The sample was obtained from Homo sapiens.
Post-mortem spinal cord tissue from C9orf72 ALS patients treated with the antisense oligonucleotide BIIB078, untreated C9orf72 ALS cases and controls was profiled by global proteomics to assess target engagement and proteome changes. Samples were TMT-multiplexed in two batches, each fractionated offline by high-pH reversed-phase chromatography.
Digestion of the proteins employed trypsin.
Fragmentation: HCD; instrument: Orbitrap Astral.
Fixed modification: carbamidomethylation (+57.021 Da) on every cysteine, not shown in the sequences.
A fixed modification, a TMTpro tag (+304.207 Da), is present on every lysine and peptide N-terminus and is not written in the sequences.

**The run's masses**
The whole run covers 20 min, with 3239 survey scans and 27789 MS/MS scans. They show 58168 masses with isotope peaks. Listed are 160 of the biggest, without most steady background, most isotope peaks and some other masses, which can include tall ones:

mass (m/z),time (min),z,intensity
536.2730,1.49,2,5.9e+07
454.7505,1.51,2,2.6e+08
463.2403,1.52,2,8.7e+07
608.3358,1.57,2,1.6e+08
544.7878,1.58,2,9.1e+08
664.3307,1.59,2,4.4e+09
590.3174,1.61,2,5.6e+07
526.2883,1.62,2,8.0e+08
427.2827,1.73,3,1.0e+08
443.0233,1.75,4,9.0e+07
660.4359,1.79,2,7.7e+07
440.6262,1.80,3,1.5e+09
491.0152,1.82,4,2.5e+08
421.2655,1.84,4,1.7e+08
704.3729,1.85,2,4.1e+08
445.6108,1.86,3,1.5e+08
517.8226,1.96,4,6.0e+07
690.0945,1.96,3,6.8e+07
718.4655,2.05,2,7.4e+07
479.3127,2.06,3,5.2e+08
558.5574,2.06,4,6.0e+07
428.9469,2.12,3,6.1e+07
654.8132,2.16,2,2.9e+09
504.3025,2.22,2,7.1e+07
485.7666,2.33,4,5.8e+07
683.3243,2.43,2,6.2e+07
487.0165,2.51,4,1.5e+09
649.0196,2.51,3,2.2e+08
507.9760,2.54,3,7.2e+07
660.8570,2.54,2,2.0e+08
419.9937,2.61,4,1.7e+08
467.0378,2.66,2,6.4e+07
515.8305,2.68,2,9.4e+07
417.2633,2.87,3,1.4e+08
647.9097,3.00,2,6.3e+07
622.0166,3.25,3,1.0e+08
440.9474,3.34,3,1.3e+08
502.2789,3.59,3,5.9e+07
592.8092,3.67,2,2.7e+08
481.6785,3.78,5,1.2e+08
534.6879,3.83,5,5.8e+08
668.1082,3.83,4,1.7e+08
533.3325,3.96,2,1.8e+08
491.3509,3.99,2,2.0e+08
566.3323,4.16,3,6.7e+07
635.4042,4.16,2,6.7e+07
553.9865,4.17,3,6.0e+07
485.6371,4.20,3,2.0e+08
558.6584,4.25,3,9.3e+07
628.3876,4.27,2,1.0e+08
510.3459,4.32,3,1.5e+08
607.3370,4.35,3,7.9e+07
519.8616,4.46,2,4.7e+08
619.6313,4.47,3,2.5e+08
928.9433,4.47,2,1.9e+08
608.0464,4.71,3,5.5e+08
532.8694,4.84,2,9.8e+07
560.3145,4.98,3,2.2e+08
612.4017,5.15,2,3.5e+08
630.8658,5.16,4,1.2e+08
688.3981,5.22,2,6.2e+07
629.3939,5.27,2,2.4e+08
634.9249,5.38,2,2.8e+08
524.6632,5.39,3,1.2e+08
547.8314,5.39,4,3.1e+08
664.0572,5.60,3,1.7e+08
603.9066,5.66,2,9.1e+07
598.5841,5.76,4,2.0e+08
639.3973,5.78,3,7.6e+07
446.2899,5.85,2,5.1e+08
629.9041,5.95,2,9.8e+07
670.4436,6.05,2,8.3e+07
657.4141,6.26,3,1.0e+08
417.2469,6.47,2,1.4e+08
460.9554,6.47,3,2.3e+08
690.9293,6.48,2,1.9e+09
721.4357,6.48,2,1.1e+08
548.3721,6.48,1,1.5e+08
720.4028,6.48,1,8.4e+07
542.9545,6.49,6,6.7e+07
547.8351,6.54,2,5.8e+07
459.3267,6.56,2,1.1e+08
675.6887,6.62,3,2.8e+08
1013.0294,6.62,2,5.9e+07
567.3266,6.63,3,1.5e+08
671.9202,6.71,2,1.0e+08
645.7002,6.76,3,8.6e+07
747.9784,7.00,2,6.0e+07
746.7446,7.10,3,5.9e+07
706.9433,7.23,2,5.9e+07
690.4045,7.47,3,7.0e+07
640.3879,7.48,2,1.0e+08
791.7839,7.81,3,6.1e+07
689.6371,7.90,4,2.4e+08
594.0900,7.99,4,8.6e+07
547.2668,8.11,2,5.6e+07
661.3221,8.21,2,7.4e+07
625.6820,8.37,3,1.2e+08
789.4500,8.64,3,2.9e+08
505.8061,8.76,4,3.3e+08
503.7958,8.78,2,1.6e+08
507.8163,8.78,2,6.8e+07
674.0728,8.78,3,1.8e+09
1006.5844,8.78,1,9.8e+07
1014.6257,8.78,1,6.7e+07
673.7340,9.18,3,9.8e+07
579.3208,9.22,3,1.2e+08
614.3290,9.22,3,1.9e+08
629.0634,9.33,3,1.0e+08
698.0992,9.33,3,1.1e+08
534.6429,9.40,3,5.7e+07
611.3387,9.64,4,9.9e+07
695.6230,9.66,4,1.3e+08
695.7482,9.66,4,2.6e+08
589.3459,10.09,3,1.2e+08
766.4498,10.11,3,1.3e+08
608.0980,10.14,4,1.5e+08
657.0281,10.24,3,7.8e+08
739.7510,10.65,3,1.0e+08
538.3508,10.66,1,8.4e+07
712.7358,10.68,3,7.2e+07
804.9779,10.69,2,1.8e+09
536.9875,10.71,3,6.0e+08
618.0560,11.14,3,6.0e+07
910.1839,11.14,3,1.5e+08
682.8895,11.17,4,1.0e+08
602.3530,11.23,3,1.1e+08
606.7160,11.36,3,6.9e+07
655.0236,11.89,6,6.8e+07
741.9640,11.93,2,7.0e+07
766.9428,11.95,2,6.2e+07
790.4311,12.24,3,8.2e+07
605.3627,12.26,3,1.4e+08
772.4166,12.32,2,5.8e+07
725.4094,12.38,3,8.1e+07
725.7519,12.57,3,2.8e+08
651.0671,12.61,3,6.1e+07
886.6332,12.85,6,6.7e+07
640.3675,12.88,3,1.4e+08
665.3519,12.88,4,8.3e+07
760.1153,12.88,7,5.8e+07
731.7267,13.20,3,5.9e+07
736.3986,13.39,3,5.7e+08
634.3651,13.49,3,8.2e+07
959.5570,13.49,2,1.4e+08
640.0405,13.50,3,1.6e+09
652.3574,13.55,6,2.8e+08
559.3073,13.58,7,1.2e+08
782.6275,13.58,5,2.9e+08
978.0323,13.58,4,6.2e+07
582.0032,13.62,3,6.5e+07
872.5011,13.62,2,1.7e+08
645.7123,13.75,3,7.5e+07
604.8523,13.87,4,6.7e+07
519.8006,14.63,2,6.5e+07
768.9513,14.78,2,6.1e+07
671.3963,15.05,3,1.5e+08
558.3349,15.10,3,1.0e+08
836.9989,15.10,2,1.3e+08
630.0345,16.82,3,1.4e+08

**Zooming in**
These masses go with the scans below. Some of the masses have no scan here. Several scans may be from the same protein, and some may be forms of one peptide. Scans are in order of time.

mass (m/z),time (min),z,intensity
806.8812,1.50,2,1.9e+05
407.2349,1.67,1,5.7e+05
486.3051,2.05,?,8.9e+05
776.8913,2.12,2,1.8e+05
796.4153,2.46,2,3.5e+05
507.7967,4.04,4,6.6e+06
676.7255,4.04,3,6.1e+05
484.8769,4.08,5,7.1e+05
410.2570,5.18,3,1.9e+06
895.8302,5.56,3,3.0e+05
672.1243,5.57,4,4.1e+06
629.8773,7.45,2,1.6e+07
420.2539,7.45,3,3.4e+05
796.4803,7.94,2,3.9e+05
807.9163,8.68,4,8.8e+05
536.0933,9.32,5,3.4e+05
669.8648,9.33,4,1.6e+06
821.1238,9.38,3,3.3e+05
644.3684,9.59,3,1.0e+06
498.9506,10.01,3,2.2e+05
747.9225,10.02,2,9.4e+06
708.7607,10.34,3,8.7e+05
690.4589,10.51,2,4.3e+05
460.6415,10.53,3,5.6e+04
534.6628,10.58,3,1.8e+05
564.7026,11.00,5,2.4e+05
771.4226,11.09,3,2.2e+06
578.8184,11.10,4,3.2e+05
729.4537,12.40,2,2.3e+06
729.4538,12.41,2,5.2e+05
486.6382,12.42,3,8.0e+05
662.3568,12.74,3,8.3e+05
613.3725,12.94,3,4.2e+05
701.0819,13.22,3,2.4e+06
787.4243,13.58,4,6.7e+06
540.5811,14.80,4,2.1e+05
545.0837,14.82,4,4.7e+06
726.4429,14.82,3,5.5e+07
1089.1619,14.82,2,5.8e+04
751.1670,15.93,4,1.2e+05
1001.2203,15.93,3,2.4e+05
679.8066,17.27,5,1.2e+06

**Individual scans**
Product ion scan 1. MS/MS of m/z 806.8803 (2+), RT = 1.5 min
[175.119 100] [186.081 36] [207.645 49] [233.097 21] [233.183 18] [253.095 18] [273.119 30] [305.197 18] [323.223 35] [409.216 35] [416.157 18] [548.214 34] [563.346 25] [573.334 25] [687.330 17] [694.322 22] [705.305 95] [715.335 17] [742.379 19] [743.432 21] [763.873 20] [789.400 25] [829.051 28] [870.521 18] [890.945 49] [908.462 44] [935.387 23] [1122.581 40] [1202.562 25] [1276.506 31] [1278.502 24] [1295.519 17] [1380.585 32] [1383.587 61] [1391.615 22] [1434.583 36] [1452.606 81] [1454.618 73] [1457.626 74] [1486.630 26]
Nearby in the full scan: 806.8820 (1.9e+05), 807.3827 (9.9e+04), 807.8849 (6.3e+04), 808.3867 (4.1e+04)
Candidate: QASSETPGCTDR
ID confidence: probable
Alternative assignments: n/a
Protein: TBC1 domain family member 5 (TBC1D5, Q92609)
Fragment matches: 175.12 is y1 | 705.31 is y6 | 935.39 is y8 | 908.46 is b6 | 273.12 is y2-NH3 | 573.33 is b3-H2O | 789.40 is b5-H2O | 563.35 is a3 | 416.16 is internal TPGC

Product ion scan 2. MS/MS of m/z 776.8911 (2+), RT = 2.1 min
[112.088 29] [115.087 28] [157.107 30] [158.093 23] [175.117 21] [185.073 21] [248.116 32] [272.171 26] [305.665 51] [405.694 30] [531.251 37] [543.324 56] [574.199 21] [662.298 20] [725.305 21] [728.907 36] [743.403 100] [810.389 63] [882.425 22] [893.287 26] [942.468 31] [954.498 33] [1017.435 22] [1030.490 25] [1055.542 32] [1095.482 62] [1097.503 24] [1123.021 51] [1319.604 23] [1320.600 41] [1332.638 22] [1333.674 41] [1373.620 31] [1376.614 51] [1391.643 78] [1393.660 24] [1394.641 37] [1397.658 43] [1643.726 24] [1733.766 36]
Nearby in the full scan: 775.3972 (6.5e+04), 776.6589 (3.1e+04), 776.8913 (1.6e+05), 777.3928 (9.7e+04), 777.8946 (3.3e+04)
Candidate: SSSEDAESLAPR
ID confidence: probable
Alternative assignments: n/a
Protein: La-related protein 7 (LARP7, Q4G0J3)
Fragment matches: 175.12 is y1 | 272.17 is y2 | 543.32 is y5 | 743.40 is y7 | 810.39 is b5 | 1097.50 is b8 | 157.11 is y1-H2O | 158.09 is y1-NH3 | 112.09 is Imm-R-NH3

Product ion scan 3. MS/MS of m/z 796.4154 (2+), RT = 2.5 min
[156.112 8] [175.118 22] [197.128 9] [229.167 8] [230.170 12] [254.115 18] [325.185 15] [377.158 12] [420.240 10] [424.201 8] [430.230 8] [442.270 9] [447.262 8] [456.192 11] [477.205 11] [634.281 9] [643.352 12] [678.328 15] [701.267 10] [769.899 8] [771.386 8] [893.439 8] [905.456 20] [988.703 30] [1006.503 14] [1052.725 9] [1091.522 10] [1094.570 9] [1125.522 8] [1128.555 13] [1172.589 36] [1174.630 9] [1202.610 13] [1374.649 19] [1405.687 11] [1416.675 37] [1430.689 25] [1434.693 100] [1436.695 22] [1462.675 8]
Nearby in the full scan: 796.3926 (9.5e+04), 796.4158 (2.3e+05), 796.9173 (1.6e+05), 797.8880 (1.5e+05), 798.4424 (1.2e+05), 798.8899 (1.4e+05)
Candidate: DEELGGTPVQSR
ID confidence: secure
Alternative assignments: n/a
Protein: Gelsolin (GSN, P06396)
Fragment matches: 175.12 is y1 | 1172.59 is y11 | 420.24 is b1 | 678.33 is b3 | 905.46 is b6 | 1006.50 is b7 | 1202.61 is b9 | 1174.63 is a9 | 325.19 is internal PVQ

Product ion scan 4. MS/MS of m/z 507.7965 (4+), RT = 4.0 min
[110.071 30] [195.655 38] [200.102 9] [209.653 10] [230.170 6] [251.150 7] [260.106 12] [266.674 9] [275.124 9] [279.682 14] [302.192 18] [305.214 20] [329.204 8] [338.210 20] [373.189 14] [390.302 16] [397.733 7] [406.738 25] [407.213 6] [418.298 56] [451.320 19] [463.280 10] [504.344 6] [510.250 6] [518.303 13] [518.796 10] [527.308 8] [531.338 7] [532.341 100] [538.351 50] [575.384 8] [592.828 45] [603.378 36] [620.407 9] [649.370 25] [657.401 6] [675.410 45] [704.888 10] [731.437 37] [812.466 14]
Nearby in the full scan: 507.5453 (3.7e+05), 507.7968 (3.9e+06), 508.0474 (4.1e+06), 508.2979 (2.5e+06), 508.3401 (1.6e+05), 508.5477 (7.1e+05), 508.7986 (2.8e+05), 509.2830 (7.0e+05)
Candidate: INAQIMQLHHSK
ID confidence: secure
Alternative assignments: n/a
Protein: Superoxide dismutase [Mn], mitochondrial (SOD2, P04179)
Fragment matches: 451.32 is y1 | 538.35 is y2 | 675.41 is y3 | 338.21 is y3²⁺ | 812.47 is y4 | 406.74 is y4²⁺ | 463.28 is y5²⁺ | 527.31 is y6²⁺ | 592.83 is y7²⁺ | 649.37 is y8²⁺ | 418.30 is b1 | 532.34 is b2 | 603.38 is b3 | 731.44 is b4 | 657.40 is y3-H2O | 329.20 is y3-H2O²⁺ | 397.73 is y4-H2O²⁺ | 518.30 is y6-H2O²⁺ | 518.80 is y6-NH3²⁺ | 704.89 is y9-NH3²⁺ | 390.30 is a1 | 504.34 is a2 | 575.38 is a3 | 200.10 is internal AQ | 251.15 is internal LH | 260.11 is internal MQ | 275.12 is internal HH | 373.19 is internal QIM | 510.25 is internal MQLH | 110.07 is Imm-H | 305.21 is intact tag

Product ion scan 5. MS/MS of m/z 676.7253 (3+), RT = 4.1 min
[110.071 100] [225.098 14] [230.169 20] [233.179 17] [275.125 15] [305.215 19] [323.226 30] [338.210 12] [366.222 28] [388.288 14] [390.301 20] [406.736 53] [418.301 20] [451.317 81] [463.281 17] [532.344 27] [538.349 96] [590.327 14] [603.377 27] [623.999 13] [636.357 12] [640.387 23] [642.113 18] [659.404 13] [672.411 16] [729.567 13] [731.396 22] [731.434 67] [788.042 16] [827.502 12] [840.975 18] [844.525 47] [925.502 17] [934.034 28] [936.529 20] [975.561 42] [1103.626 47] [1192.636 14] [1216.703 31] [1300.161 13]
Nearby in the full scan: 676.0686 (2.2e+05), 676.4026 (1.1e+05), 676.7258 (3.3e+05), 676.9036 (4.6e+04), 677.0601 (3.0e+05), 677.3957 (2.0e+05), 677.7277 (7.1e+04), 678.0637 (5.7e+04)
Same neutral mass as scan 4, at another charge and at about the same time. The peaks in common include scan 4's b2, b3, b4, y1, y2, y3²⁺, y4²⁺ and y5²⁺.
Candidate: INAQIMQLHHSK
ID confidence: secure
Alternative assignments: n/a
Protein: Superoxide dismutase [Mn], mitochondrial (SOD2, P04179)
Fragment matches: 451.32 is y1 | 538.35 is y2 | 338.21 is y3²⁺ | 406.74 is y4²⁺ | 463.28 is y5²⁺ | 418.30 is b1 | 532.34 is b2 | 603.38 is b3 | 731.43 is b4 | 844.53 is b5 | 975.56 is b6 | 1103.63 is b7 | 1216.70 is b8 | 827.50 is b5-NH3 | 390.30 is a1 | 225.10 is internal HS | 275.13 is internal HH | 110.07 is Imm-H | 305.22 is intact tag

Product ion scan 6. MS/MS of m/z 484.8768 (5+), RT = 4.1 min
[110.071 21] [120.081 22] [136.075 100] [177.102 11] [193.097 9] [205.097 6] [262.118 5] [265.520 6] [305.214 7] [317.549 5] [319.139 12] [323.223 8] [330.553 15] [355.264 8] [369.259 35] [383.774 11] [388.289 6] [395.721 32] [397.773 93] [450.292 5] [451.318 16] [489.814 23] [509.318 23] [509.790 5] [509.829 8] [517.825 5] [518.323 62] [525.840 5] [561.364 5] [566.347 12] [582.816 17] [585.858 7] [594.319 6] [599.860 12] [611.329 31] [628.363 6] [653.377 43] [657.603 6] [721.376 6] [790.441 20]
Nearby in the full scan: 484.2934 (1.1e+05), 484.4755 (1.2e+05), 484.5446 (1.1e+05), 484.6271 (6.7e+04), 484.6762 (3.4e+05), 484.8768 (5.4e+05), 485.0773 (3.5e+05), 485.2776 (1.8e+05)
Candidate: KGPSGYGFNLHSDK with an M+1 precursor
ID confidence: secure
Alternative assignments: n/a
Protein: Na(+)/H(+) exchange regulatory cofactor NHE-RF1 (NHERF1, O14745)
Fragment matches: 451.32 is y1 | 566.35 is y2 | 653.38 is y3 | 790.44 is y4 | 395.72 is y4²⁺ | 582.82 is y7²⁺ | 611.33 is y8²⁺ | 721.38 is y10²⁺ | 369.26 is b1²⁺ | 397.77 is b2²⁺ | 489.81 is b4²⁺ | 518.32 is b5²⁺ | 599.86 is b6²⁺ | 628.36 is b7²⁺ | 509.32 is b5-H2O²⁺ | 177.10 is internal GF-CO | 205.10 is internal GF | 262.12 is internal FN | 319.14 is internal GFN | 110.07 is Imm-H | 120.08 is Imm-F | 136.08 is Imm-Y | 305.21 is intact tag

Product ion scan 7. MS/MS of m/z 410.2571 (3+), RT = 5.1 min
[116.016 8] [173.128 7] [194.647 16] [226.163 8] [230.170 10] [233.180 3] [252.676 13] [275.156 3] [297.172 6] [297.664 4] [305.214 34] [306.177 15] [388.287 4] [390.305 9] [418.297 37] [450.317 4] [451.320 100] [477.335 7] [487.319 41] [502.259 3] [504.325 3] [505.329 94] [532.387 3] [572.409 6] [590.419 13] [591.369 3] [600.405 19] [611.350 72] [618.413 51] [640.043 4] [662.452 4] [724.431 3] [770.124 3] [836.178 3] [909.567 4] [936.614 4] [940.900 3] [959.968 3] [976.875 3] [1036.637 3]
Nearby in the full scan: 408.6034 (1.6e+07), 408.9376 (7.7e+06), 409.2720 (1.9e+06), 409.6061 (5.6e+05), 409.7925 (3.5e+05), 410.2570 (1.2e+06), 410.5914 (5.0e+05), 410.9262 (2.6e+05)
Candidate: no reliable match

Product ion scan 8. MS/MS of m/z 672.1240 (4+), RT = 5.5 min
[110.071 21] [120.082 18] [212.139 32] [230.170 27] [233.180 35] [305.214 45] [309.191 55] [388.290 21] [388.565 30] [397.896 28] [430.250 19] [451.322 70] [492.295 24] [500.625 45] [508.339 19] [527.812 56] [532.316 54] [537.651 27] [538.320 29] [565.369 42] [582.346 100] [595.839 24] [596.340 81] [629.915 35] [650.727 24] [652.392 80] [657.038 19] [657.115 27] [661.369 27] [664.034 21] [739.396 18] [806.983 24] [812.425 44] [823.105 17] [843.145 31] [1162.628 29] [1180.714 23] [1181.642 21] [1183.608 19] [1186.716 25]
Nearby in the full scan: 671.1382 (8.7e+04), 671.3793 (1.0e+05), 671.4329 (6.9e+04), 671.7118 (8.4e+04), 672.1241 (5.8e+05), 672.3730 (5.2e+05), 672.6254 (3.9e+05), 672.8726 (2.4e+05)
Candidate: KMDAHPPRLFACSNK with an M+1 precursor
ID confidence: probable
Alternative assignments: n/a
Protein: Gelsolin (GSN, P06396)
Fragment matches: 451.32 is y1 | 565.37 is y2 | 652.39 is y3 | 812.43 is y4 | 492.30 is b3²⁺ | 527.81 is b4²⁺ | 596.34 is b5²⁺ | 397.90 is b5³⁺ | 430.25 is b6³⁺ | 110.07 is Imm-H | 120.08 is Imm-F | 305.21 is intact tag

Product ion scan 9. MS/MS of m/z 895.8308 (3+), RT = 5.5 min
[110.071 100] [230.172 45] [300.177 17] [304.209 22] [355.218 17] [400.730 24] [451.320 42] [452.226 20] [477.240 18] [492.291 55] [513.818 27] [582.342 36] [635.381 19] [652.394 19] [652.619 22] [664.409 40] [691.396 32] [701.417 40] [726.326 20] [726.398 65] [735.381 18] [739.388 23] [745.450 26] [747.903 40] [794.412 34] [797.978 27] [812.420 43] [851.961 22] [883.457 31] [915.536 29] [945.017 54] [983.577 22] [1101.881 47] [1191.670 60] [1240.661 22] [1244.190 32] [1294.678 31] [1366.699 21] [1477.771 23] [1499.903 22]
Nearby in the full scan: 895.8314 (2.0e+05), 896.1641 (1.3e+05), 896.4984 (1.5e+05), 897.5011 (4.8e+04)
Candidate: KMDAHPPRLFACSNK with an M+1 precursor
ID confidence: uncertain
Alternative assignments: KMDAHPPRLFACSN(deam)K (outside chance)
Protein: Gelsolin (GSN, P06396), if the peptide is right
Fragment matches (best match): 451.32 is y1 | 652.39 is y3 | 812.42 is y4 | 883.46 is y5 | 983.58 is b3 | 492.29 is b3²⁺ | 1191.67 is b5 | 794.41 is y4-H2O | 110.07 is Imm-H

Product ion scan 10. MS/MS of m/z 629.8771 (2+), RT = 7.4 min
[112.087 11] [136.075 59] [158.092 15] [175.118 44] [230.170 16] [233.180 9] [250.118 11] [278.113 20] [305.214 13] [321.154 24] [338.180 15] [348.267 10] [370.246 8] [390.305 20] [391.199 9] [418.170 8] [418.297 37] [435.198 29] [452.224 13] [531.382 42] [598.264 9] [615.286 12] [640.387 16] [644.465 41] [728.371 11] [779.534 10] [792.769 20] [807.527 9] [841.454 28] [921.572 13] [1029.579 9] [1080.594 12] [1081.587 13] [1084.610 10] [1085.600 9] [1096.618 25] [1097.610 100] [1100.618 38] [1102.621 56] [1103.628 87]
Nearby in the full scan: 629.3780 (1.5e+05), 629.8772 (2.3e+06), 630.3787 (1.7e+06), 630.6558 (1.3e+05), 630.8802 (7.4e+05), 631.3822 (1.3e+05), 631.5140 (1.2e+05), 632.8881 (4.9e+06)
Candidate: IILYNYR
ID confidence: secure
Alternative assignments: n/a
Protein: Gelsolin (GSN, P06396)
Fragment matches: 175.12 is y1 | 338.18 is y2 | 452.22 is y3 | 615.29 is y4 | 728.37 is y5 | 841.45 is y6 | 418.30 is b1 | 531.38 is b2 | 644.47 is b3 | 807.53 is b4 | 921.57 is b5 | 158.09 is y1-NH3 | 321.15 is y2-NH3 | 435.20 is y3-NH3 | 598.26 is y4-NH3 | 390.31 is a1 | 779.53 is a4 | 250.12 is internal YN-CO | 278.11 is internal YN | 391.20 is internal LYN | 112.09 is Imm-R-NH3 | 136.08 is Imm-Y | 305.21 is intact tag

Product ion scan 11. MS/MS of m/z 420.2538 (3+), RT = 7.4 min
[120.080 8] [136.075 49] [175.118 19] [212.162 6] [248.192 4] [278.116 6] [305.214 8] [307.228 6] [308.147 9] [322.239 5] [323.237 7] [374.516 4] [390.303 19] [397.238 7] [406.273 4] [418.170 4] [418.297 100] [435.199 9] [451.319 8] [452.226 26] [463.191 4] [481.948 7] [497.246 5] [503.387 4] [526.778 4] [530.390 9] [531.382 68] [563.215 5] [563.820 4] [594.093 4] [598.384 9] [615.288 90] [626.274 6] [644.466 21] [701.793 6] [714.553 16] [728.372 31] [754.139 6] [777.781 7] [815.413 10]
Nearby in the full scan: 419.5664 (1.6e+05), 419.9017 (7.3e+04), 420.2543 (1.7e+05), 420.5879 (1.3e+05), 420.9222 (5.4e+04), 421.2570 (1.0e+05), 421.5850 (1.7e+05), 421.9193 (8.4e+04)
The same neutral mass as scan 10, in a different charge state and at about the same time. Shared peaks include that scan's b1, b2, b3, y1, y3, y4 and y5.
Candidate: IILYNYR
ID confidence: secure
Alternative assignments: n/a
Protein: Gelsolin (GSN, P06396)
Fragment matches: 175.12 is y1 | 452.23 is y3 | 615.29 is y4 | 308.15 is y4²⁺ | 728.37 is y5 | 418.30 is b1 | 531.38 is b2 | 644.47 is b3 | 435.20 is y3-NH3 | 390.30 is a1 | 503.39 is a2 | 278.12 is internal YN | 136.08 is Imm-Y | 305.21 is intact tag

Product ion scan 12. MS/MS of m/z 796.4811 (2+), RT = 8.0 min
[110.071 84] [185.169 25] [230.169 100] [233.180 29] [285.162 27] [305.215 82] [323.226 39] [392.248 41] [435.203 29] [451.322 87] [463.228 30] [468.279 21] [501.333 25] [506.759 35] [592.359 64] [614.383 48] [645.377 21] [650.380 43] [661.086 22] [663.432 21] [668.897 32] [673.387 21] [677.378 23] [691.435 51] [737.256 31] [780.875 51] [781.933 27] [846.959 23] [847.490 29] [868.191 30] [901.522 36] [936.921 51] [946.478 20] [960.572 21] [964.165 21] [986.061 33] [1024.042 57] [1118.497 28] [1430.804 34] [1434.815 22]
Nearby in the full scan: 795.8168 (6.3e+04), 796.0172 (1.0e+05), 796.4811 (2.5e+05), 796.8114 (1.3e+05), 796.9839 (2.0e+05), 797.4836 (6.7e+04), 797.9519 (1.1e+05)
Candidate: SSLVSSLYK
ID confidence: secure
Alternative assignments: n/a
Protein: Hyccin (HYCC1, Q9BYI3)
Fragment matches: 451.32 is y1 | 614.38 is y2 | 901.52 is y5 | 392.25 is b1 | 592.36 is b3 | 691.44 is b4 | 847.49 is b6-H2O | 960.57 is b7-H2O | 305.22 is intact tag

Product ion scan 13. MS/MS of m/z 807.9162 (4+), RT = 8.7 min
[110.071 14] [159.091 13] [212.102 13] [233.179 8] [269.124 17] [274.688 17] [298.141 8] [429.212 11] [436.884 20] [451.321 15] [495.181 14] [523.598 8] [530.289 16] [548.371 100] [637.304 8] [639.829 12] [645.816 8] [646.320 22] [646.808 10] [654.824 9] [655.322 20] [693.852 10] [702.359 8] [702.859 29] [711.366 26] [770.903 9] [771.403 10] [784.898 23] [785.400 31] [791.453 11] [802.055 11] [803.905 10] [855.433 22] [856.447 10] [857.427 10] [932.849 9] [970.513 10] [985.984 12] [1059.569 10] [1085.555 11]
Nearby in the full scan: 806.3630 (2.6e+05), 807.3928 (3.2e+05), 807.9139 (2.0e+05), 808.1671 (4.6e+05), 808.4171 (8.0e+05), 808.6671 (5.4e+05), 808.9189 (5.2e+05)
Candidate: FN(-nh3)GGGHINHSIFWTNLSPNGGGEPK
ID confidence: outside chance
Alternative assignments: n/a
Protein: Superoxide dismutase [Mn], mitochondrial (SOD2, P04179), if the peptide is right
Fragment matches: 451.32 is y1 | 548.37 is y2 | 274.69 is y2²⁺ | 791.45 is y5 | 1059.57 is y8 | 530.29 is y8²⁺ | 857.43 is b6 | 429.21 is b6²⁺ | 970.51 is b7 | 654.82 is b10²⁺ | 436.88 is b10³⁺ | 711.37 is b11²⁺ | 784.90 is b12²⁺ | 523.60 is b12³⁺ | 1085.56 is b17²⁺ | 646.32 is b4-NH3 | 702.36 is b5-H2O | 645.82 is b10-H2O²⁺ | 702.86 is b11-NH3²⁺ | 212.10 is internal PN | 269.12 is internal PNG | 110.07 is Imm-H | 159.09 is Imm-W | 785.40 is b12²⁺ 13C

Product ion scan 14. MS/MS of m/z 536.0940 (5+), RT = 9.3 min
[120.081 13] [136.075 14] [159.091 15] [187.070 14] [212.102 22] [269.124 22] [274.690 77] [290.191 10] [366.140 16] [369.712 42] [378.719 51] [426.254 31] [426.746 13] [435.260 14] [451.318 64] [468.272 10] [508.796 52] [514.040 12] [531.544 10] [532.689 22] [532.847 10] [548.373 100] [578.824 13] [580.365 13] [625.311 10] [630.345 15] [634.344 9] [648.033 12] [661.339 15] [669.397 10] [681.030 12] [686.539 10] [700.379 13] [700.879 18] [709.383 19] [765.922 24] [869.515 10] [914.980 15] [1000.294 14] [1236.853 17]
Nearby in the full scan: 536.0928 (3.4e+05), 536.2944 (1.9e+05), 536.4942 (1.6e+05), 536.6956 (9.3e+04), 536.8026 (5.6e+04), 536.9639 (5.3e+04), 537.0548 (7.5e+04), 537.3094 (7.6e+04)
Candidate: INHSIFWTNLSPNGGGEPK
ID confidence: secure
Alternative assignments: n/a
Protein: Superoxide dismutase [Mn], mitochondrial (SOD2, P04179)
Fragment matches: 451.32 is y1 | 548.37 is y2 | 274.69 is y2²⁺ | 630.35 is y10²⁺ | 669.40 is b3 | 378.72 is b4²⁺ | 869.52 is b5 | 435.26 is b5²⁺ | 508.80 is b6²⁺ | 709.38 is b9²⁺ | 765.92 is b10²⁺ | 914.98 is b13²⁺ | 369.71 is b4-H2O²⁺ | 426.25 is b5-H2O²⁺ | 426.75 is b5-NH3²⁺ | 700.38 is b9-H2O²⁺ | 532.69 is parent-NH3⁵⁺ | 187.07 is internal GE | 212.10 is internal PN | 269.12 is internal PNG | 120.08 is Imm-F | 159.09 is Imm-W | 700.88 is b9-H2O²⁺ 13C

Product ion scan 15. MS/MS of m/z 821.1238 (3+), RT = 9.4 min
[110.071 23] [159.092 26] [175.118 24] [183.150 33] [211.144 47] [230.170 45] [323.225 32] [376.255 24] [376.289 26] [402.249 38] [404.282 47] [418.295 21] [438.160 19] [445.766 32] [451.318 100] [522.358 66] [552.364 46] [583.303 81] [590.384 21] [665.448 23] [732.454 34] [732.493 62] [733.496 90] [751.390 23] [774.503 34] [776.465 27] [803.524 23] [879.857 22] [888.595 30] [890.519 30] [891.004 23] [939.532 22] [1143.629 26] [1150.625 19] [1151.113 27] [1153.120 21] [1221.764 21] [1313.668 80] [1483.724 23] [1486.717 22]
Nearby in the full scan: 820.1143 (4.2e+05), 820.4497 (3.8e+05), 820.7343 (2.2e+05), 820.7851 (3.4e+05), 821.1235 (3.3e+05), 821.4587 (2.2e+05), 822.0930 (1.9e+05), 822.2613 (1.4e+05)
Candidate: YDPATNSWAYVAPLKR with an M+1 precursor
ID confidence: probable
Alternative assignments: n/a
Protein: Kelch-like protein 22 (KLHL22, Q53GT1)
Fragment matches: 175.12 is y1 | 888.60 is y5 | 1221.76 is y8 | 891.00 is y13²⁺ | 939.53 is y14²⁺ | 583.30 is b2 | 751.39 is b4 | 1143.63 is b15²⁺ | 159.09 is Imm-W

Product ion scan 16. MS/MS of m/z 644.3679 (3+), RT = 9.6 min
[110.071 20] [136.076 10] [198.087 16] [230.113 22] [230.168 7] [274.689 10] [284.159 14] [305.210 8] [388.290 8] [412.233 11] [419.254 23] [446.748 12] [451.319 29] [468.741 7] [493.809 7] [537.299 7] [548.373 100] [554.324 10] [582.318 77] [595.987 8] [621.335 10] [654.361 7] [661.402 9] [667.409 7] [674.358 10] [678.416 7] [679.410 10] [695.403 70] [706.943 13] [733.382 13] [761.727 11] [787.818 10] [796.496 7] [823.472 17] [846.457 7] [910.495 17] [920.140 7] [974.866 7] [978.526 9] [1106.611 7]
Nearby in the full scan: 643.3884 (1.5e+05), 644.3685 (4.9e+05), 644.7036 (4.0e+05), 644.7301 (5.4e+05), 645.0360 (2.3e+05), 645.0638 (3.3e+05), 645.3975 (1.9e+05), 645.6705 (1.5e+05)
Candidate: NYIQSLTQMPK
ID confidence: secure
Alternative assignments: n/a
Protein: Mitogen-activated protein kinase 14 (MAPK14, Q16539)
Fragment matches: 451.32 is y1 | 548.37 is y2 | 274.69 is y2²⁺ | 679.41 is y3 | 419.25 is b1 | 582.32 is b2 | 695.40 is b3 | 910.50 is b5 | 661.40 is y3-H2O | 1106.61 is b7-H2O | 554.32 is a2 | 667.41 is a3 | 230.11 is internal TQ | 136.08 is Imm-Y

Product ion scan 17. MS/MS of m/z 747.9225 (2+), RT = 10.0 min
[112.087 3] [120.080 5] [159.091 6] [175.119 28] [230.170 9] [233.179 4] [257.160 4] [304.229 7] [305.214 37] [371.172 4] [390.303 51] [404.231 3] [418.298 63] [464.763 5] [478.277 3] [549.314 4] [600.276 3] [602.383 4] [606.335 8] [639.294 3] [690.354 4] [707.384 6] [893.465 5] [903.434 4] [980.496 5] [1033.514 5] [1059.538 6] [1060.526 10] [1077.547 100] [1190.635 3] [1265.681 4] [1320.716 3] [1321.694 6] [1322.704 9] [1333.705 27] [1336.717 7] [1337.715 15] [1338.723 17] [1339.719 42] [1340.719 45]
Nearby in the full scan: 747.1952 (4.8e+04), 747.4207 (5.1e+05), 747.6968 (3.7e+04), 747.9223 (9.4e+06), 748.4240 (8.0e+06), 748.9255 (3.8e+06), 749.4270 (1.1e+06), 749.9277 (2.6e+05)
Candidate: IPSWTGAGFVR
ID confidence: secure
Alternative assignments: n/a
Protein: Laminin subunit beta-1 (LAMB1, P07942)
Fragment matches: 175.12 is y1 | 478.28 is y4 | 549.31 is y5 | 606.34 is y6 | 707.38 is y7 | 893.47 is y8 | 980.50 is y9 | 1077.55 is y10 | 418.30 is b1 | 602.38 is b3 | 1320.72 is b10 | 257.16 is y2-NH3 | 404.23 is y3-NH3 | 690.35 is y7-NH3 | 1059.54 is y10-H2O | 1060.53 is y10-NH3 | 390.30 is a1 | 371.17 is internal PSW | 600.28 is internal PSWTGA | 112.09 is Imm-R-NH3 | 120.08 is Imm-F | 159.09 is Imm-W | 305.21 is intact tag

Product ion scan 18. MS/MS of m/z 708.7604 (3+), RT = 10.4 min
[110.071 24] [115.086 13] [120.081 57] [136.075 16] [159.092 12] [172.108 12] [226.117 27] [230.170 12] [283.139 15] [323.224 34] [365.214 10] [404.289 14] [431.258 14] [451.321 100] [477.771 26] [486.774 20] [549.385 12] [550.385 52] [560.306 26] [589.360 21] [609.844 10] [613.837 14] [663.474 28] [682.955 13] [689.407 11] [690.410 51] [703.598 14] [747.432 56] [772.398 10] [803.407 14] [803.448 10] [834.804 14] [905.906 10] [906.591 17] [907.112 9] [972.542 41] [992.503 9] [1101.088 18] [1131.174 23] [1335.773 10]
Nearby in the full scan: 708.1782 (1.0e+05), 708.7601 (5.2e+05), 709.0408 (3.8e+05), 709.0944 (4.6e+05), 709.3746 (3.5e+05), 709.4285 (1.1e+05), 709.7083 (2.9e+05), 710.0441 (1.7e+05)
Candidate: VNATGPQFVSGVIVK
ID confidence: secure
Alternative assignments: n/a
Protein: La-related protein 7 (LARP7, Q4G0J3)
Fragment matches: 451.32 is y1 | 550.39 is y2 | 663.47 is y3 | 906.59 is y6 | 404.29 is b1 | 589.36 is b3 | 690.41 is b4 | 747.43 is b5 | 972.54 is b7 | 226.12 is internal PQ | 283.14 is internal GPQ | 120.08 is Imm-F

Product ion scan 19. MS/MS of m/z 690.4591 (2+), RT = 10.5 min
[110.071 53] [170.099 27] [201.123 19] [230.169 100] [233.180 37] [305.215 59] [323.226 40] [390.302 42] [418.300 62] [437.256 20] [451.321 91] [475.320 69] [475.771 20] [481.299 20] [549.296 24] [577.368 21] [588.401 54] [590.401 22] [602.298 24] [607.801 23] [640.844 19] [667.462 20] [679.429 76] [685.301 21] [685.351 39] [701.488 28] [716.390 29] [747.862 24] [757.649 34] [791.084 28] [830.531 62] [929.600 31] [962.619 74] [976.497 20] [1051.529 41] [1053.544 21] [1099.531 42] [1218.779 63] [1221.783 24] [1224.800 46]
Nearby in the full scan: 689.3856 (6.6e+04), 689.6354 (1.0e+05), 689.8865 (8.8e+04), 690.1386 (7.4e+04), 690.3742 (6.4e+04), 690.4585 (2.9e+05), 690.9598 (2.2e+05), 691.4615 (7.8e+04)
Candidate: LGLLEVK
ID confidence: secure
Alternative assignments: n/a
Protein: Thromboxane-A synthase (TBXAS1, P24557)
Fragment matches: 451.32 is y1 | 679.43 is y3 | 962.62 is y6 | 418.30 is b1 | 475.32 is b2 | 588.40 is b3 | 701.49 is b4 | 830.53 is b5 | 929.60 is b6 | 390.30 is a1 | 305.22 is intact tag

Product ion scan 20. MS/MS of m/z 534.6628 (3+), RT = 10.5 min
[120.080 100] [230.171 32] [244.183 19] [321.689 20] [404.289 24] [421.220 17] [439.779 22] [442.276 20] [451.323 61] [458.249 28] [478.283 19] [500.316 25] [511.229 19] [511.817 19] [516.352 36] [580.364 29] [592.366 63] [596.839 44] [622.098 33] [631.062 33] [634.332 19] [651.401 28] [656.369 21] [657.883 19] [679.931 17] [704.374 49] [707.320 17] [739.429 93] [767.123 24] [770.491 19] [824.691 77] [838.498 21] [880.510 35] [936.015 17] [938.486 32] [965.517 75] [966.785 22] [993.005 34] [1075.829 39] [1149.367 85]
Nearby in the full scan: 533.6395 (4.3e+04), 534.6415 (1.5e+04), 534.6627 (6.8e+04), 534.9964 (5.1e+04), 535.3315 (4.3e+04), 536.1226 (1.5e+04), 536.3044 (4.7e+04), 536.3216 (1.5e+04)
Candidate: LSSFVLAEK
ID confidence: secure
Alternative assignments: n/a
Protein: Fatty acid synthase (FASN, P49327)
Fragment matches: 451.32 is y1 | 580.36 is y2 | 651.40 is y3 | 592.37 is b3 | 739.43 is b4 | 838.50 is b5 | 120.08 is Imm-F

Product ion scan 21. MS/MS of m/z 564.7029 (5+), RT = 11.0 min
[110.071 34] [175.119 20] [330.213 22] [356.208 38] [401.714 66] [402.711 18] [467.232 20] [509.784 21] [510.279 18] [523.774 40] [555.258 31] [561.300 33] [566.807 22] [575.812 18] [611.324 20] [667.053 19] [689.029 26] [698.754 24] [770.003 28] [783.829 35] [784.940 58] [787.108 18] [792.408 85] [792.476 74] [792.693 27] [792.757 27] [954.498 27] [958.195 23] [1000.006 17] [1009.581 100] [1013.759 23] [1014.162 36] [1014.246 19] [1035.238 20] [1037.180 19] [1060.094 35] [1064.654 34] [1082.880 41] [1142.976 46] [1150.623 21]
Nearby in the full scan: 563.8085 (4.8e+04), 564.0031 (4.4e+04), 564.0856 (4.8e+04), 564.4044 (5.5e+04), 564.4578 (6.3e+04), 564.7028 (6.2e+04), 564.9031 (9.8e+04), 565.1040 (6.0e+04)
Candidate: SLHCMIPGIVAMHIETLEAVHR with an M+1 precursor
ID confidence: favoured
Alternative assignments: n/a
Protein: Myotubularin-related protein 13 (SBF2, Q86WG5), if the peptide is right
Fragment matches: 175.12 is y1 | 611.32 is y5 | 954.50 is y8 | 401.71 is b4²⁺ | 467.23 is b5²⁺ | 523.77 is b6²⁺ | 110.07 is Imm-H

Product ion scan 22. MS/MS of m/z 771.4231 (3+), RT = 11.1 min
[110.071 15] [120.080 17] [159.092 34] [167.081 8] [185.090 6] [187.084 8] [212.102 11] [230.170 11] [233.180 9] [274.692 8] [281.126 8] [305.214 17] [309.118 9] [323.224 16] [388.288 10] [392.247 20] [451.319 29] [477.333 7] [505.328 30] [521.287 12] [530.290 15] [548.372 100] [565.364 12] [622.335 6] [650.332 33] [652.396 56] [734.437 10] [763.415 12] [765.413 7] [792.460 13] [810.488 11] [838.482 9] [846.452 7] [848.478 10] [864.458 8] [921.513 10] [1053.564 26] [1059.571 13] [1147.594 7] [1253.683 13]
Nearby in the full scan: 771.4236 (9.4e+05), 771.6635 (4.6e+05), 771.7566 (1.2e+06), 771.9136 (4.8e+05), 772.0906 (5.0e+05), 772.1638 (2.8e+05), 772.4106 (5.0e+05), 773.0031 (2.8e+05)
Compared with scan 14, this peptide measures about 364.19 Da lighter. Recurring here: scan 14's y1, y2 and y2²⁺. Moved by the same mass: that scan's b5 to 505.33 (b2 here).
Candidate: SIFWTNLSPNGGGEPK
ID confidence: secure
Alternative assignments: n/a
Protein: Superoxide dismutase [Mn], mitochondrial (SOD2, P04179)
Fragment matches: 451.32 is y1 | 548.37 is y2 | 274.69 is y2²⁺ | 734.44 is y4 | 848.48 is y6 | 1059.57 is y8 | 530.29 is y8²⁺ | 392.25 is b1 | 505.33 is b2 | 652.40 is b3 | 838.48 is b4 | 1053.56 is b6 | 1253.68 is b8 | 521.29 is y8-H2O²⁺ | 921.51 is b5-H2O | 477.33 is a2 | 765.41 is parent-H2O³⁺ | 167.08 is internal SP-H2O | 185.09 is internal SP | 212.10 is internal PN | 120.08 is Imm-F | 159.09 is Imm-W | 305.21 is intact tag

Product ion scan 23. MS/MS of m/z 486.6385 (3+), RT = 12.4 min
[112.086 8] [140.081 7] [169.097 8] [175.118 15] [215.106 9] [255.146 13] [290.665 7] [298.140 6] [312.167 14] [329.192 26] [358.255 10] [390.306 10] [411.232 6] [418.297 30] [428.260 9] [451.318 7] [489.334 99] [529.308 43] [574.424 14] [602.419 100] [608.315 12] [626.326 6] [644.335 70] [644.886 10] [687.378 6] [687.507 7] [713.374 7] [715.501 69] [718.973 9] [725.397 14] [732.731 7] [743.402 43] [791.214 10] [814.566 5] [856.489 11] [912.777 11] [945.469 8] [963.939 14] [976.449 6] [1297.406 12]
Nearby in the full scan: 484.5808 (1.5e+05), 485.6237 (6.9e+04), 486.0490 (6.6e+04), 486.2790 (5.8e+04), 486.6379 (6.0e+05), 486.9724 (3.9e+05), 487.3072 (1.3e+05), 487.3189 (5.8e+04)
Candidate: LALLVDTVGPR
ID confidence: secure
Alternative assignments: n/a
Protein: Carboxypeptidase Q (CPQ, Q9Y646)
Fragment matches: 175.12 is y1 | 329.19 is y3 | 428.26 is y4 | 529.31 is y5 | 644.34 is y6 | 743.40 is y7 | 856.49 is y8 | 418.30 is b1 | 489.33 is b2 | 602.42 is b3 | 715.50 is b4 | 814.57 is b5 | 255.15 is y2-NH3 | 312.17 is y3-NH3 | 411.23 is y4-NH3 | 626.33 is y6-H2O | 725.40 is y7-H2O | 390.31 is a1 | 574.42 is a3 | 687.51 is a4 | 112.09 is Imm-R-NH3

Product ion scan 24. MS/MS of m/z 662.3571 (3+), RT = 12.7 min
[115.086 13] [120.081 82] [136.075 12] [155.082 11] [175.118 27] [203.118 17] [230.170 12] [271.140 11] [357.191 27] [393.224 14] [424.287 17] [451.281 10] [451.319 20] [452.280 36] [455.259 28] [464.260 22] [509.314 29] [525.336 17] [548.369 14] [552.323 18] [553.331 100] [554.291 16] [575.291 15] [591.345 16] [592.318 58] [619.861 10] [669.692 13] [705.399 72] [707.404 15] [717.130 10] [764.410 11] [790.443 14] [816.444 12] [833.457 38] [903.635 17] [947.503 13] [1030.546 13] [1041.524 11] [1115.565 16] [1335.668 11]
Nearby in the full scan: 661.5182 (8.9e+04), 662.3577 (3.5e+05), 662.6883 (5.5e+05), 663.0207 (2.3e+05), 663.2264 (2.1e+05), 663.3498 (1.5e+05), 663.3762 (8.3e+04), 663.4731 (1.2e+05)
Candidate: FTPGTFT(-h2o)NQIQAAFR
ID confidence: favoured
Alternative assignments: FTPGT(-h2o)FTNQIQAAFR (outside chance)
Protein: Small ribosomal subunit protein uS2 (RPSA, P08865)
Fragment matches (best match): 175.12 is y1 | 393.22 is y3 | 464.26 is y4 | 592.32 is y5 | 705.40 is y6 | 833.46 is y7 | 947.50 is y8 | 1030.55 is y9 | 1335.67 is y12 | 452.28 is b1 | 553.33 is b2 | 707.40 is b4 | 575.29 is y5-NH3 | 816.44 is y7-NH3 | 790.44 is b5-H2O | 424.29 is a1 | 525.34 is a2 | 155.08 is internal PG | 271.14 is internal QAA | 120.08 is Imm-F

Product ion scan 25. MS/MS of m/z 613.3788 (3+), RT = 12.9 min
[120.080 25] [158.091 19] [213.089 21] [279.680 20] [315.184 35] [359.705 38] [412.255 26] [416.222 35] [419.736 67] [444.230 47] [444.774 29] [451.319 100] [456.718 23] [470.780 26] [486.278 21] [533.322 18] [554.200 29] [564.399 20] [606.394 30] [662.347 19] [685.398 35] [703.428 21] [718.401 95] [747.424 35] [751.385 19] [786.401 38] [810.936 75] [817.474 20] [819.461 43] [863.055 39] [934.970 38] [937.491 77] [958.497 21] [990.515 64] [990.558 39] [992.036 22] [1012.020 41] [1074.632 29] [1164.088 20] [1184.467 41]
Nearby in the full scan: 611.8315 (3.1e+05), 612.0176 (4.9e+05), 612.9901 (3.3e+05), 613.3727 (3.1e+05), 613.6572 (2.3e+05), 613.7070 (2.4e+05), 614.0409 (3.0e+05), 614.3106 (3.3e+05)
Candidate: GELNVLGSLSLK
ID confidence: probable
Alternative assignments: n/a
Protein: Unconventional myosin-IXa (MYO9A, B2RTY4)
Fragment matches: 451.32 is y1 | 564.40 is y2 | 718.40 is b4 | 817.47 is b5 | 1074.63 is b8

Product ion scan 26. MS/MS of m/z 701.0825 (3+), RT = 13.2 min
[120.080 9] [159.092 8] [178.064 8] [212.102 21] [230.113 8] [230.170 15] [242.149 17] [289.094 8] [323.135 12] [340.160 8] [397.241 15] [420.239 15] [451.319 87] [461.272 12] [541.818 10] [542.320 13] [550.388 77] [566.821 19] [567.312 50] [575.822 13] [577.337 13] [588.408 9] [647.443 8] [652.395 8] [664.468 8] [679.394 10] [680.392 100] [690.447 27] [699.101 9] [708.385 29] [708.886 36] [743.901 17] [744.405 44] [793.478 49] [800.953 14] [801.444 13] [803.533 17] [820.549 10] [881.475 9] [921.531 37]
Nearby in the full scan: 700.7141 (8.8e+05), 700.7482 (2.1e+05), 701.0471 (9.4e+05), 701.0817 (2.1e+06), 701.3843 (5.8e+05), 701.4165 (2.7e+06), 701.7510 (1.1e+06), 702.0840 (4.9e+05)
Candidate: DFLLQQ(deam)TMLRVK
ID confidence: favoured
Alternative assignments: DFLLQQTMLRVK with an M+1 precursor (outside chance)
Protein: Lactoylglutathione lyase (GLO1, Q04760)
Fragment matches (best match): 451.32 is y1 | 550.39 is y2 | 420.24 is b1 | 567.31 is b2 | 680.39 is b3 | 793.48 is b4 | 921.53 is b5 | 652.40 is a3 | 242.15 is internal LQ | 120.08 is Imm-F

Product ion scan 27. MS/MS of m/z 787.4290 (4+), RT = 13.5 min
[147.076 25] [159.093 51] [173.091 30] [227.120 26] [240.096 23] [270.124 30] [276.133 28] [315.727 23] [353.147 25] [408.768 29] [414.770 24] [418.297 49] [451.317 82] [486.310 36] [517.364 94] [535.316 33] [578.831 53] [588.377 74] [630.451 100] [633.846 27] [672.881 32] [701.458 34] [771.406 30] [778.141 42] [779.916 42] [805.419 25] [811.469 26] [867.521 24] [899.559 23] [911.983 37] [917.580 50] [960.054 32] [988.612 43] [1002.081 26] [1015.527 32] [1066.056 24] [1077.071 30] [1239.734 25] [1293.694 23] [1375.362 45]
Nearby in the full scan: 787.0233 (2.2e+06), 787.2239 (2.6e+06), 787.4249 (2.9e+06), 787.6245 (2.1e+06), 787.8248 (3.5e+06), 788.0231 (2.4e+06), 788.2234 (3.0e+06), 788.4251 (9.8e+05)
Candidate: LVLWTAEEQGGVGAFQYYQLHK with an M+1 precursor
ID confidence: probable
Alternative assignments: n/a
Protein: Carboxypeptidase Q (CPQ, Q9Y646)
Fragment matches: 451.32 is y1 | 588.38 is y2 | 701.46 is y3 | 779.92 is y10²⁺ | 418.30 is b1 | 517.36 is b2 | 630.45 is b3 | 917.58 is b5 | 988.61 is b6 | 633.85 is y7-NH3²⁺ | 771.41 is y10-NH3²⁺ | 899.56 is b5-H2O | 173.09 is internal TA | 276.13 is internal FQ | 159.09 is Imm-W

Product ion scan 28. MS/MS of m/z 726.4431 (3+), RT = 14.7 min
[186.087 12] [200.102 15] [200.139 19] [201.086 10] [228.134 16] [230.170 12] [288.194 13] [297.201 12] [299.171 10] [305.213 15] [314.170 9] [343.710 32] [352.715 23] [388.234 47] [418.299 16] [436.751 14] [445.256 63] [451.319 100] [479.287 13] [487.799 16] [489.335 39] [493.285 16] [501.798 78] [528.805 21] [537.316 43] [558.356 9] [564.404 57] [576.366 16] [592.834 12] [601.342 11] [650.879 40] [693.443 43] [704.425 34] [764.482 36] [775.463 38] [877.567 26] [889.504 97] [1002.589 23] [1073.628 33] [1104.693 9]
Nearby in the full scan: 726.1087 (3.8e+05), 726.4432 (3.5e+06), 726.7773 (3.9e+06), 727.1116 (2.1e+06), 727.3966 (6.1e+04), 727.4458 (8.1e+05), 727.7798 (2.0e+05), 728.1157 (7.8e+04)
Candidate: LASQANIAQVLAELK
ID confidence: secure
Alternative assignments: n/a
Protein: AP-1 complex subunit beta-1 (AP1B1, Q10567) (or a close relative)
Fragment matches: 451.32 is y1 | 564.40 is y2 | 693.44 is y3 | 764.48 is y4 | 877.57 is y5 | 1104.69 is y7 | 418.30 is b1 | 489.34 is b2 | 576.37 is b3 | 704.43 is b4 | 775.46 is b5 | 889.50 is b6 | 1002.59 is b7 | 1073.63 is b8 | 558.36 is b3-H2O | 186.09 is internal AN | 200.10 is internal QA | 200.14 is internal NI-CO | 201.09 is internal AE | 228.13 is internal NI | 299.17 is internal ANI | 314.17 is internal LAE | 305.21 is intact tag

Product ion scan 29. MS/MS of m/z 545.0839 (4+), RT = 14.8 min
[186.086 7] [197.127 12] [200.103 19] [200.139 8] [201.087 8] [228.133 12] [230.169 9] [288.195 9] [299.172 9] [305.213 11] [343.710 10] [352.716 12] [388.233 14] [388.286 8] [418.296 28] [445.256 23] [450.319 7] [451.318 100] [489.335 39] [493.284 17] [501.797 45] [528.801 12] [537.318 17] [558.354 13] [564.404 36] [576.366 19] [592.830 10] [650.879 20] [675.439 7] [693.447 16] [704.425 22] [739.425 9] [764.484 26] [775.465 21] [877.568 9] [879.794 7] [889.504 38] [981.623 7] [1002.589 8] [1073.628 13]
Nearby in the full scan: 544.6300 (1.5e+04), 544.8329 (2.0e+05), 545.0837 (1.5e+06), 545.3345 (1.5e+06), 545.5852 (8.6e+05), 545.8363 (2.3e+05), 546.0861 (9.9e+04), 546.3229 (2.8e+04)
The same neutral mass as scan 28, at another charge and at about the same time. The peaks in common include scan 28's b6, b7, b8, y1, y2, y3, y4 and y5.
Candidate: LASQANIAQVLAELK
ID confidence: secure
Alternative assignments: n/a
Protein: AP-1 complex subunit beta-1 (AP1B1, Q10567) (or a close relative)
Fragment matches: 451.32 is y1 | 564.40 is y2 | 693.45 is y3 | 764.48 is y4 | 877.57 is y5 | 418.30 is b1 | 489.34 is b2 | 576.37 is b3 | 704.43 is b4 | 775.47 is b5 | 889.50 is b6 | 1002.59 is b7 | 1073.63 is b8 | 675.44 is y3-H2O | 558.35 is b3-H2O | 186.09 is internal AN | 200.10 is internal QA | 200.14 is internal NI-CO | 201.09 is internal AE | 228.13 is internal NI | 299.17 is internal ANI | 305.21 is intact tag

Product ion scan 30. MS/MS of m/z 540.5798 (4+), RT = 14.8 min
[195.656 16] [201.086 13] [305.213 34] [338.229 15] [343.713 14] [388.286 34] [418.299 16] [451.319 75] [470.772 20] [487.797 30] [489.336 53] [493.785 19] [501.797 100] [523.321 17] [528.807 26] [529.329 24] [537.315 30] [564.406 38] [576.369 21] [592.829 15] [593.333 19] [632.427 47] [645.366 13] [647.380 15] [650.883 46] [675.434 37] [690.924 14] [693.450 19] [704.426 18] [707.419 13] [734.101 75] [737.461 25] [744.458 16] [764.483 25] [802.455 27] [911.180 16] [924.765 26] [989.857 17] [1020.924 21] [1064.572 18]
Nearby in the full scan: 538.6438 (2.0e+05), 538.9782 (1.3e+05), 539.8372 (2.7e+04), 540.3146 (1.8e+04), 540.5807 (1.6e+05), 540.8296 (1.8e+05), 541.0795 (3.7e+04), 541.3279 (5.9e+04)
Candidate: no peptide assigned

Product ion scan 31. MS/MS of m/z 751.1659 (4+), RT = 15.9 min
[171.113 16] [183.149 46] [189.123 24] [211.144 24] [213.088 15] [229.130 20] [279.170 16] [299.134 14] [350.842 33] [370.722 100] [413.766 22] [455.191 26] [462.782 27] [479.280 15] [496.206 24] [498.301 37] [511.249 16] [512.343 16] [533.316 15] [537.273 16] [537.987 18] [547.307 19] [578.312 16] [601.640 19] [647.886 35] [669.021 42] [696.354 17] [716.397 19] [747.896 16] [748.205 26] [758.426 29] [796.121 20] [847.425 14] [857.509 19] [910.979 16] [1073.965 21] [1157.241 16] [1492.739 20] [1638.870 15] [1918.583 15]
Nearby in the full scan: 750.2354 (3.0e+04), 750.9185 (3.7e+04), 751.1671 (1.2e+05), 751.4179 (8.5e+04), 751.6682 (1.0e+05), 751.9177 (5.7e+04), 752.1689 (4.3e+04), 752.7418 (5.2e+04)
Candidate: GHLQIAACPNQDPLQGTTGLIPLLGI
ID confidence: probable
Alternative assignments: n/a
Protein: Superoxide dismutase [Mn], mitochondrial (SOD2, P04179)
Fragment matches: 189.12 is y2 | 512.34 is y5 | 370.72 is b4²⁺ | 462.78 is b6²⁺ | 498.30 is b7²⁺ | 578.31 is b8²⁺ | 747.90 is b11²⁺ | 171.11 is y2-H2O | 455.19 is internal PNQD

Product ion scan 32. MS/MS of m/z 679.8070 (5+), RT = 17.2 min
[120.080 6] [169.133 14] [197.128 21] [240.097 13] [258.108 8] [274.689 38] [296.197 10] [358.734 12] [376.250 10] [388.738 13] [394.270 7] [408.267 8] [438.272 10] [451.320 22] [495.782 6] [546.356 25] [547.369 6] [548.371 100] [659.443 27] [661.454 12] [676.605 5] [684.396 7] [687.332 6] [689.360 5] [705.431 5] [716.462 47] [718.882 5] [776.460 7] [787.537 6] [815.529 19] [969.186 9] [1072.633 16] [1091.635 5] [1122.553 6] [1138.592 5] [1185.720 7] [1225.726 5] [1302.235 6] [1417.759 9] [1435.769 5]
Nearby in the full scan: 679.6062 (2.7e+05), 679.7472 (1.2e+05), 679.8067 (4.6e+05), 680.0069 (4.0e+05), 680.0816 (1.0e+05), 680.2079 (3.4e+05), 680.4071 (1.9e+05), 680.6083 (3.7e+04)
Candidate: ALGLGVEQLPVVFEDVVLHQATILPK with an M+1 precursor
ID confidence: probable
Alternative assignments: n/a
Protein: Fatty acid synthase (FASN, P49327)
Fragment matches: 451.32 is y1 | 548.37 is y2 | 274.69 is y2²⁺ | 661.45 is y3 | 1225.73 is y19²⁺ | 376.25 is b1 | 546.36 is b3 | 659.44 is b4 | 716.46 is b5 | 815.53 is b6 | 1072.63 is b8 | 1185.72 is b9 | 1302.24 is b22-NH3²⁺ | 787.54 is a6 | 169.13 is internal PV-CO | 197.13 is internal PV | 240.10 is internal EQ-H2O | 258.11 is internal EQ | 296.20 is internal PVV | 438.27 is internal QLPV | 687.33 is internal PVVFED | 120.08 is Imm-F

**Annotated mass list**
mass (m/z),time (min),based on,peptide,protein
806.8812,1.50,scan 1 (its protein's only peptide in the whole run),QASSETPGCTDR,TBC1D5 (rests on one peptide)
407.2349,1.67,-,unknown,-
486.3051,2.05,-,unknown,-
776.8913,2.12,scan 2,SSSEDAESLAPR,LARP7
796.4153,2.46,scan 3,DEELGGTPVQSR,GSN
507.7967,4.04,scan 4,INAQIMQLHHSK,SOD2
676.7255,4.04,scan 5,INAQIMQLHHSK,SOD2
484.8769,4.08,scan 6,KGPSGYGFNLHSDK with an M+1 precursor,NHERF1
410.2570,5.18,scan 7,unknown,-
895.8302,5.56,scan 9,KMDAHPPRLFACSNK with an M+1 precursor (uncertain),"GSN, if the peptide is right"
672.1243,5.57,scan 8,KMDAHPPRLFACSNK with an M+1 precursor,GSN
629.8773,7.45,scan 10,IILYNYR,GSN
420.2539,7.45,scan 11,IILYNYR,GSN
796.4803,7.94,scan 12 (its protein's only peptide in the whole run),SSLVSSLYK,HYCC1 (rests on one peptide)
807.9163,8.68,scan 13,FN(-nh3)GGGHINHSIFWTNLSPNGGGEPK (only a guess),"SOD2, if the peptide is right"
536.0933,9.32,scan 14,INHSIFWTNLSPNGGGEPK,SOD2
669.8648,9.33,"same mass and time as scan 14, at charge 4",INHSIFWTNLSPNGGGEPK,SOD2
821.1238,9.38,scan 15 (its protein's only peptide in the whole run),YDPATNSWAYVAPLKR with an M+1 precursor,KLHL22 (rests on one peptide)
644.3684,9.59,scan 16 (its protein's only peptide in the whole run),NYIQSLTQMPK,MAPK14 (rests on one peptide)
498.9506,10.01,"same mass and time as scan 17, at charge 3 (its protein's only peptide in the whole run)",IPSWTGAGFVR,LAMB1 (rests on one peptide)
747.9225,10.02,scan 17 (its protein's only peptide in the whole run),IPSWTGAGFVR,LAMB1 (rests on one peptide)
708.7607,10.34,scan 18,VNATGPQFVSGVIVK,LARP7
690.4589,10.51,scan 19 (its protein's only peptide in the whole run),LGLLEVK,TBXAS1 (rests on one peptide)
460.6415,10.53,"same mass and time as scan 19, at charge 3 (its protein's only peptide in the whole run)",LGLLEVK,TBXAS1 (rests on one peptide)
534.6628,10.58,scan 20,LSSFVLAEK,FASN
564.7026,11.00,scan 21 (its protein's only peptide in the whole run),SLHCMIPGIVAMHIETLEAVHR with an M+1 precursor (uncertain),"SBF2, if the peptide is right (rests on one peptide)"
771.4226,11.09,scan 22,SIFWTNLSPNGGGEPK,SOD2
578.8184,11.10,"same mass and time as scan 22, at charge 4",SIFWTNLSPNGGGEPK,SOD2
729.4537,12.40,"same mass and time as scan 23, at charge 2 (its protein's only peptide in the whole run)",LALLVDTVGPR,CPQ (rests on one peptide)
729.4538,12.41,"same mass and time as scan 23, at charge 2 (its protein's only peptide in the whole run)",LALLVDTVGPR,CPQ (rests on one peptide)
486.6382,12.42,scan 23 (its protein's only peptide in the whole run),LALLVDTVGPR,CPQ (rests on one peptide)
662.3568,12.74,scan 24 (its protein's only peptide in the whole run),FTPGTFT(-h2o)NQIQAAFR (site uncertain),RPSA (rests on one peptide)
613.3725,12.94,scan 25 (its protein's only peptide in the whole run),GELNVLGSLSLK,MYO9A (rests on one peptide)
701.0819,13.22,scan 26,DFLLQQ(deam)TMLRVK (uncertain),GLO1
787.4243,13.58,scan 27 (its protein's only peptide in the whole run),LVLWTAEEQGGVGAFQYYQLHK with an M+1 precursor,CPQ (rests on one peptide)
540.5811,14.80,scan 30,unknown,-
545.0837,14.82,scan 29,LASQANIAQVLAELK,AP1B1 (or a close relative)
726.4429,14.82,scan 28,LASQANIAQVLAELK,AP1B1 (or a close relative)
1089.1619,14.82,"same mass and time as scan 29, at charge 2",LASQANIAQVLAELK,AP1B1 (or a close relative)
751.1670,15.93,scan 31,GHLQIAACPNQDPLQGTTGLIPLLGI,SOD2
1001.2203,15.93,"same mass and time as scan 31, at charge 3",GHLQIAACPNQDPLQGTTGLIPLLGI,SOD2
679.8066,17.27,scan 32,ALGLGVEQLPVVFEDVVLHQATILPK with an M+1 precursor,FASN

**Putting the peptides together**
- Scans 2 and 18: 2 peptides of La-related protein 7 (LARP7, Q4G0J3). These scans cover residues 298-309 and 444-458 of its 582 residues.
- Scans 3, 8, 10 and 11: 3 peptides of Gelsolin (GSN, P06396). These scans cover residues 475-481, 514-525 and 661-675 of its 782 residues. Scan 9 may belong here too.
- Scans 4, 5, 14, 22 and 31: 4 peptides of Superoxide dismutase [Mn], mitochondrial (SOD2, P04179). These scans cover residues 42-53, 96-114 and 157-182 of its 222 residues. Scan 13 may belong here too.
- Scans 20 and 32: 2 peptides of Fatty acid synthase (FASN, P49327). These scans cover residues 902-927 and 2106-2114 of its 2511 residues.
- Scans 23 and 27: 2 peptides of Carboxypeptidase Q (CPQ, Q9Y646). These scans cover residues 67-77 and 330-351 of its 472 residues.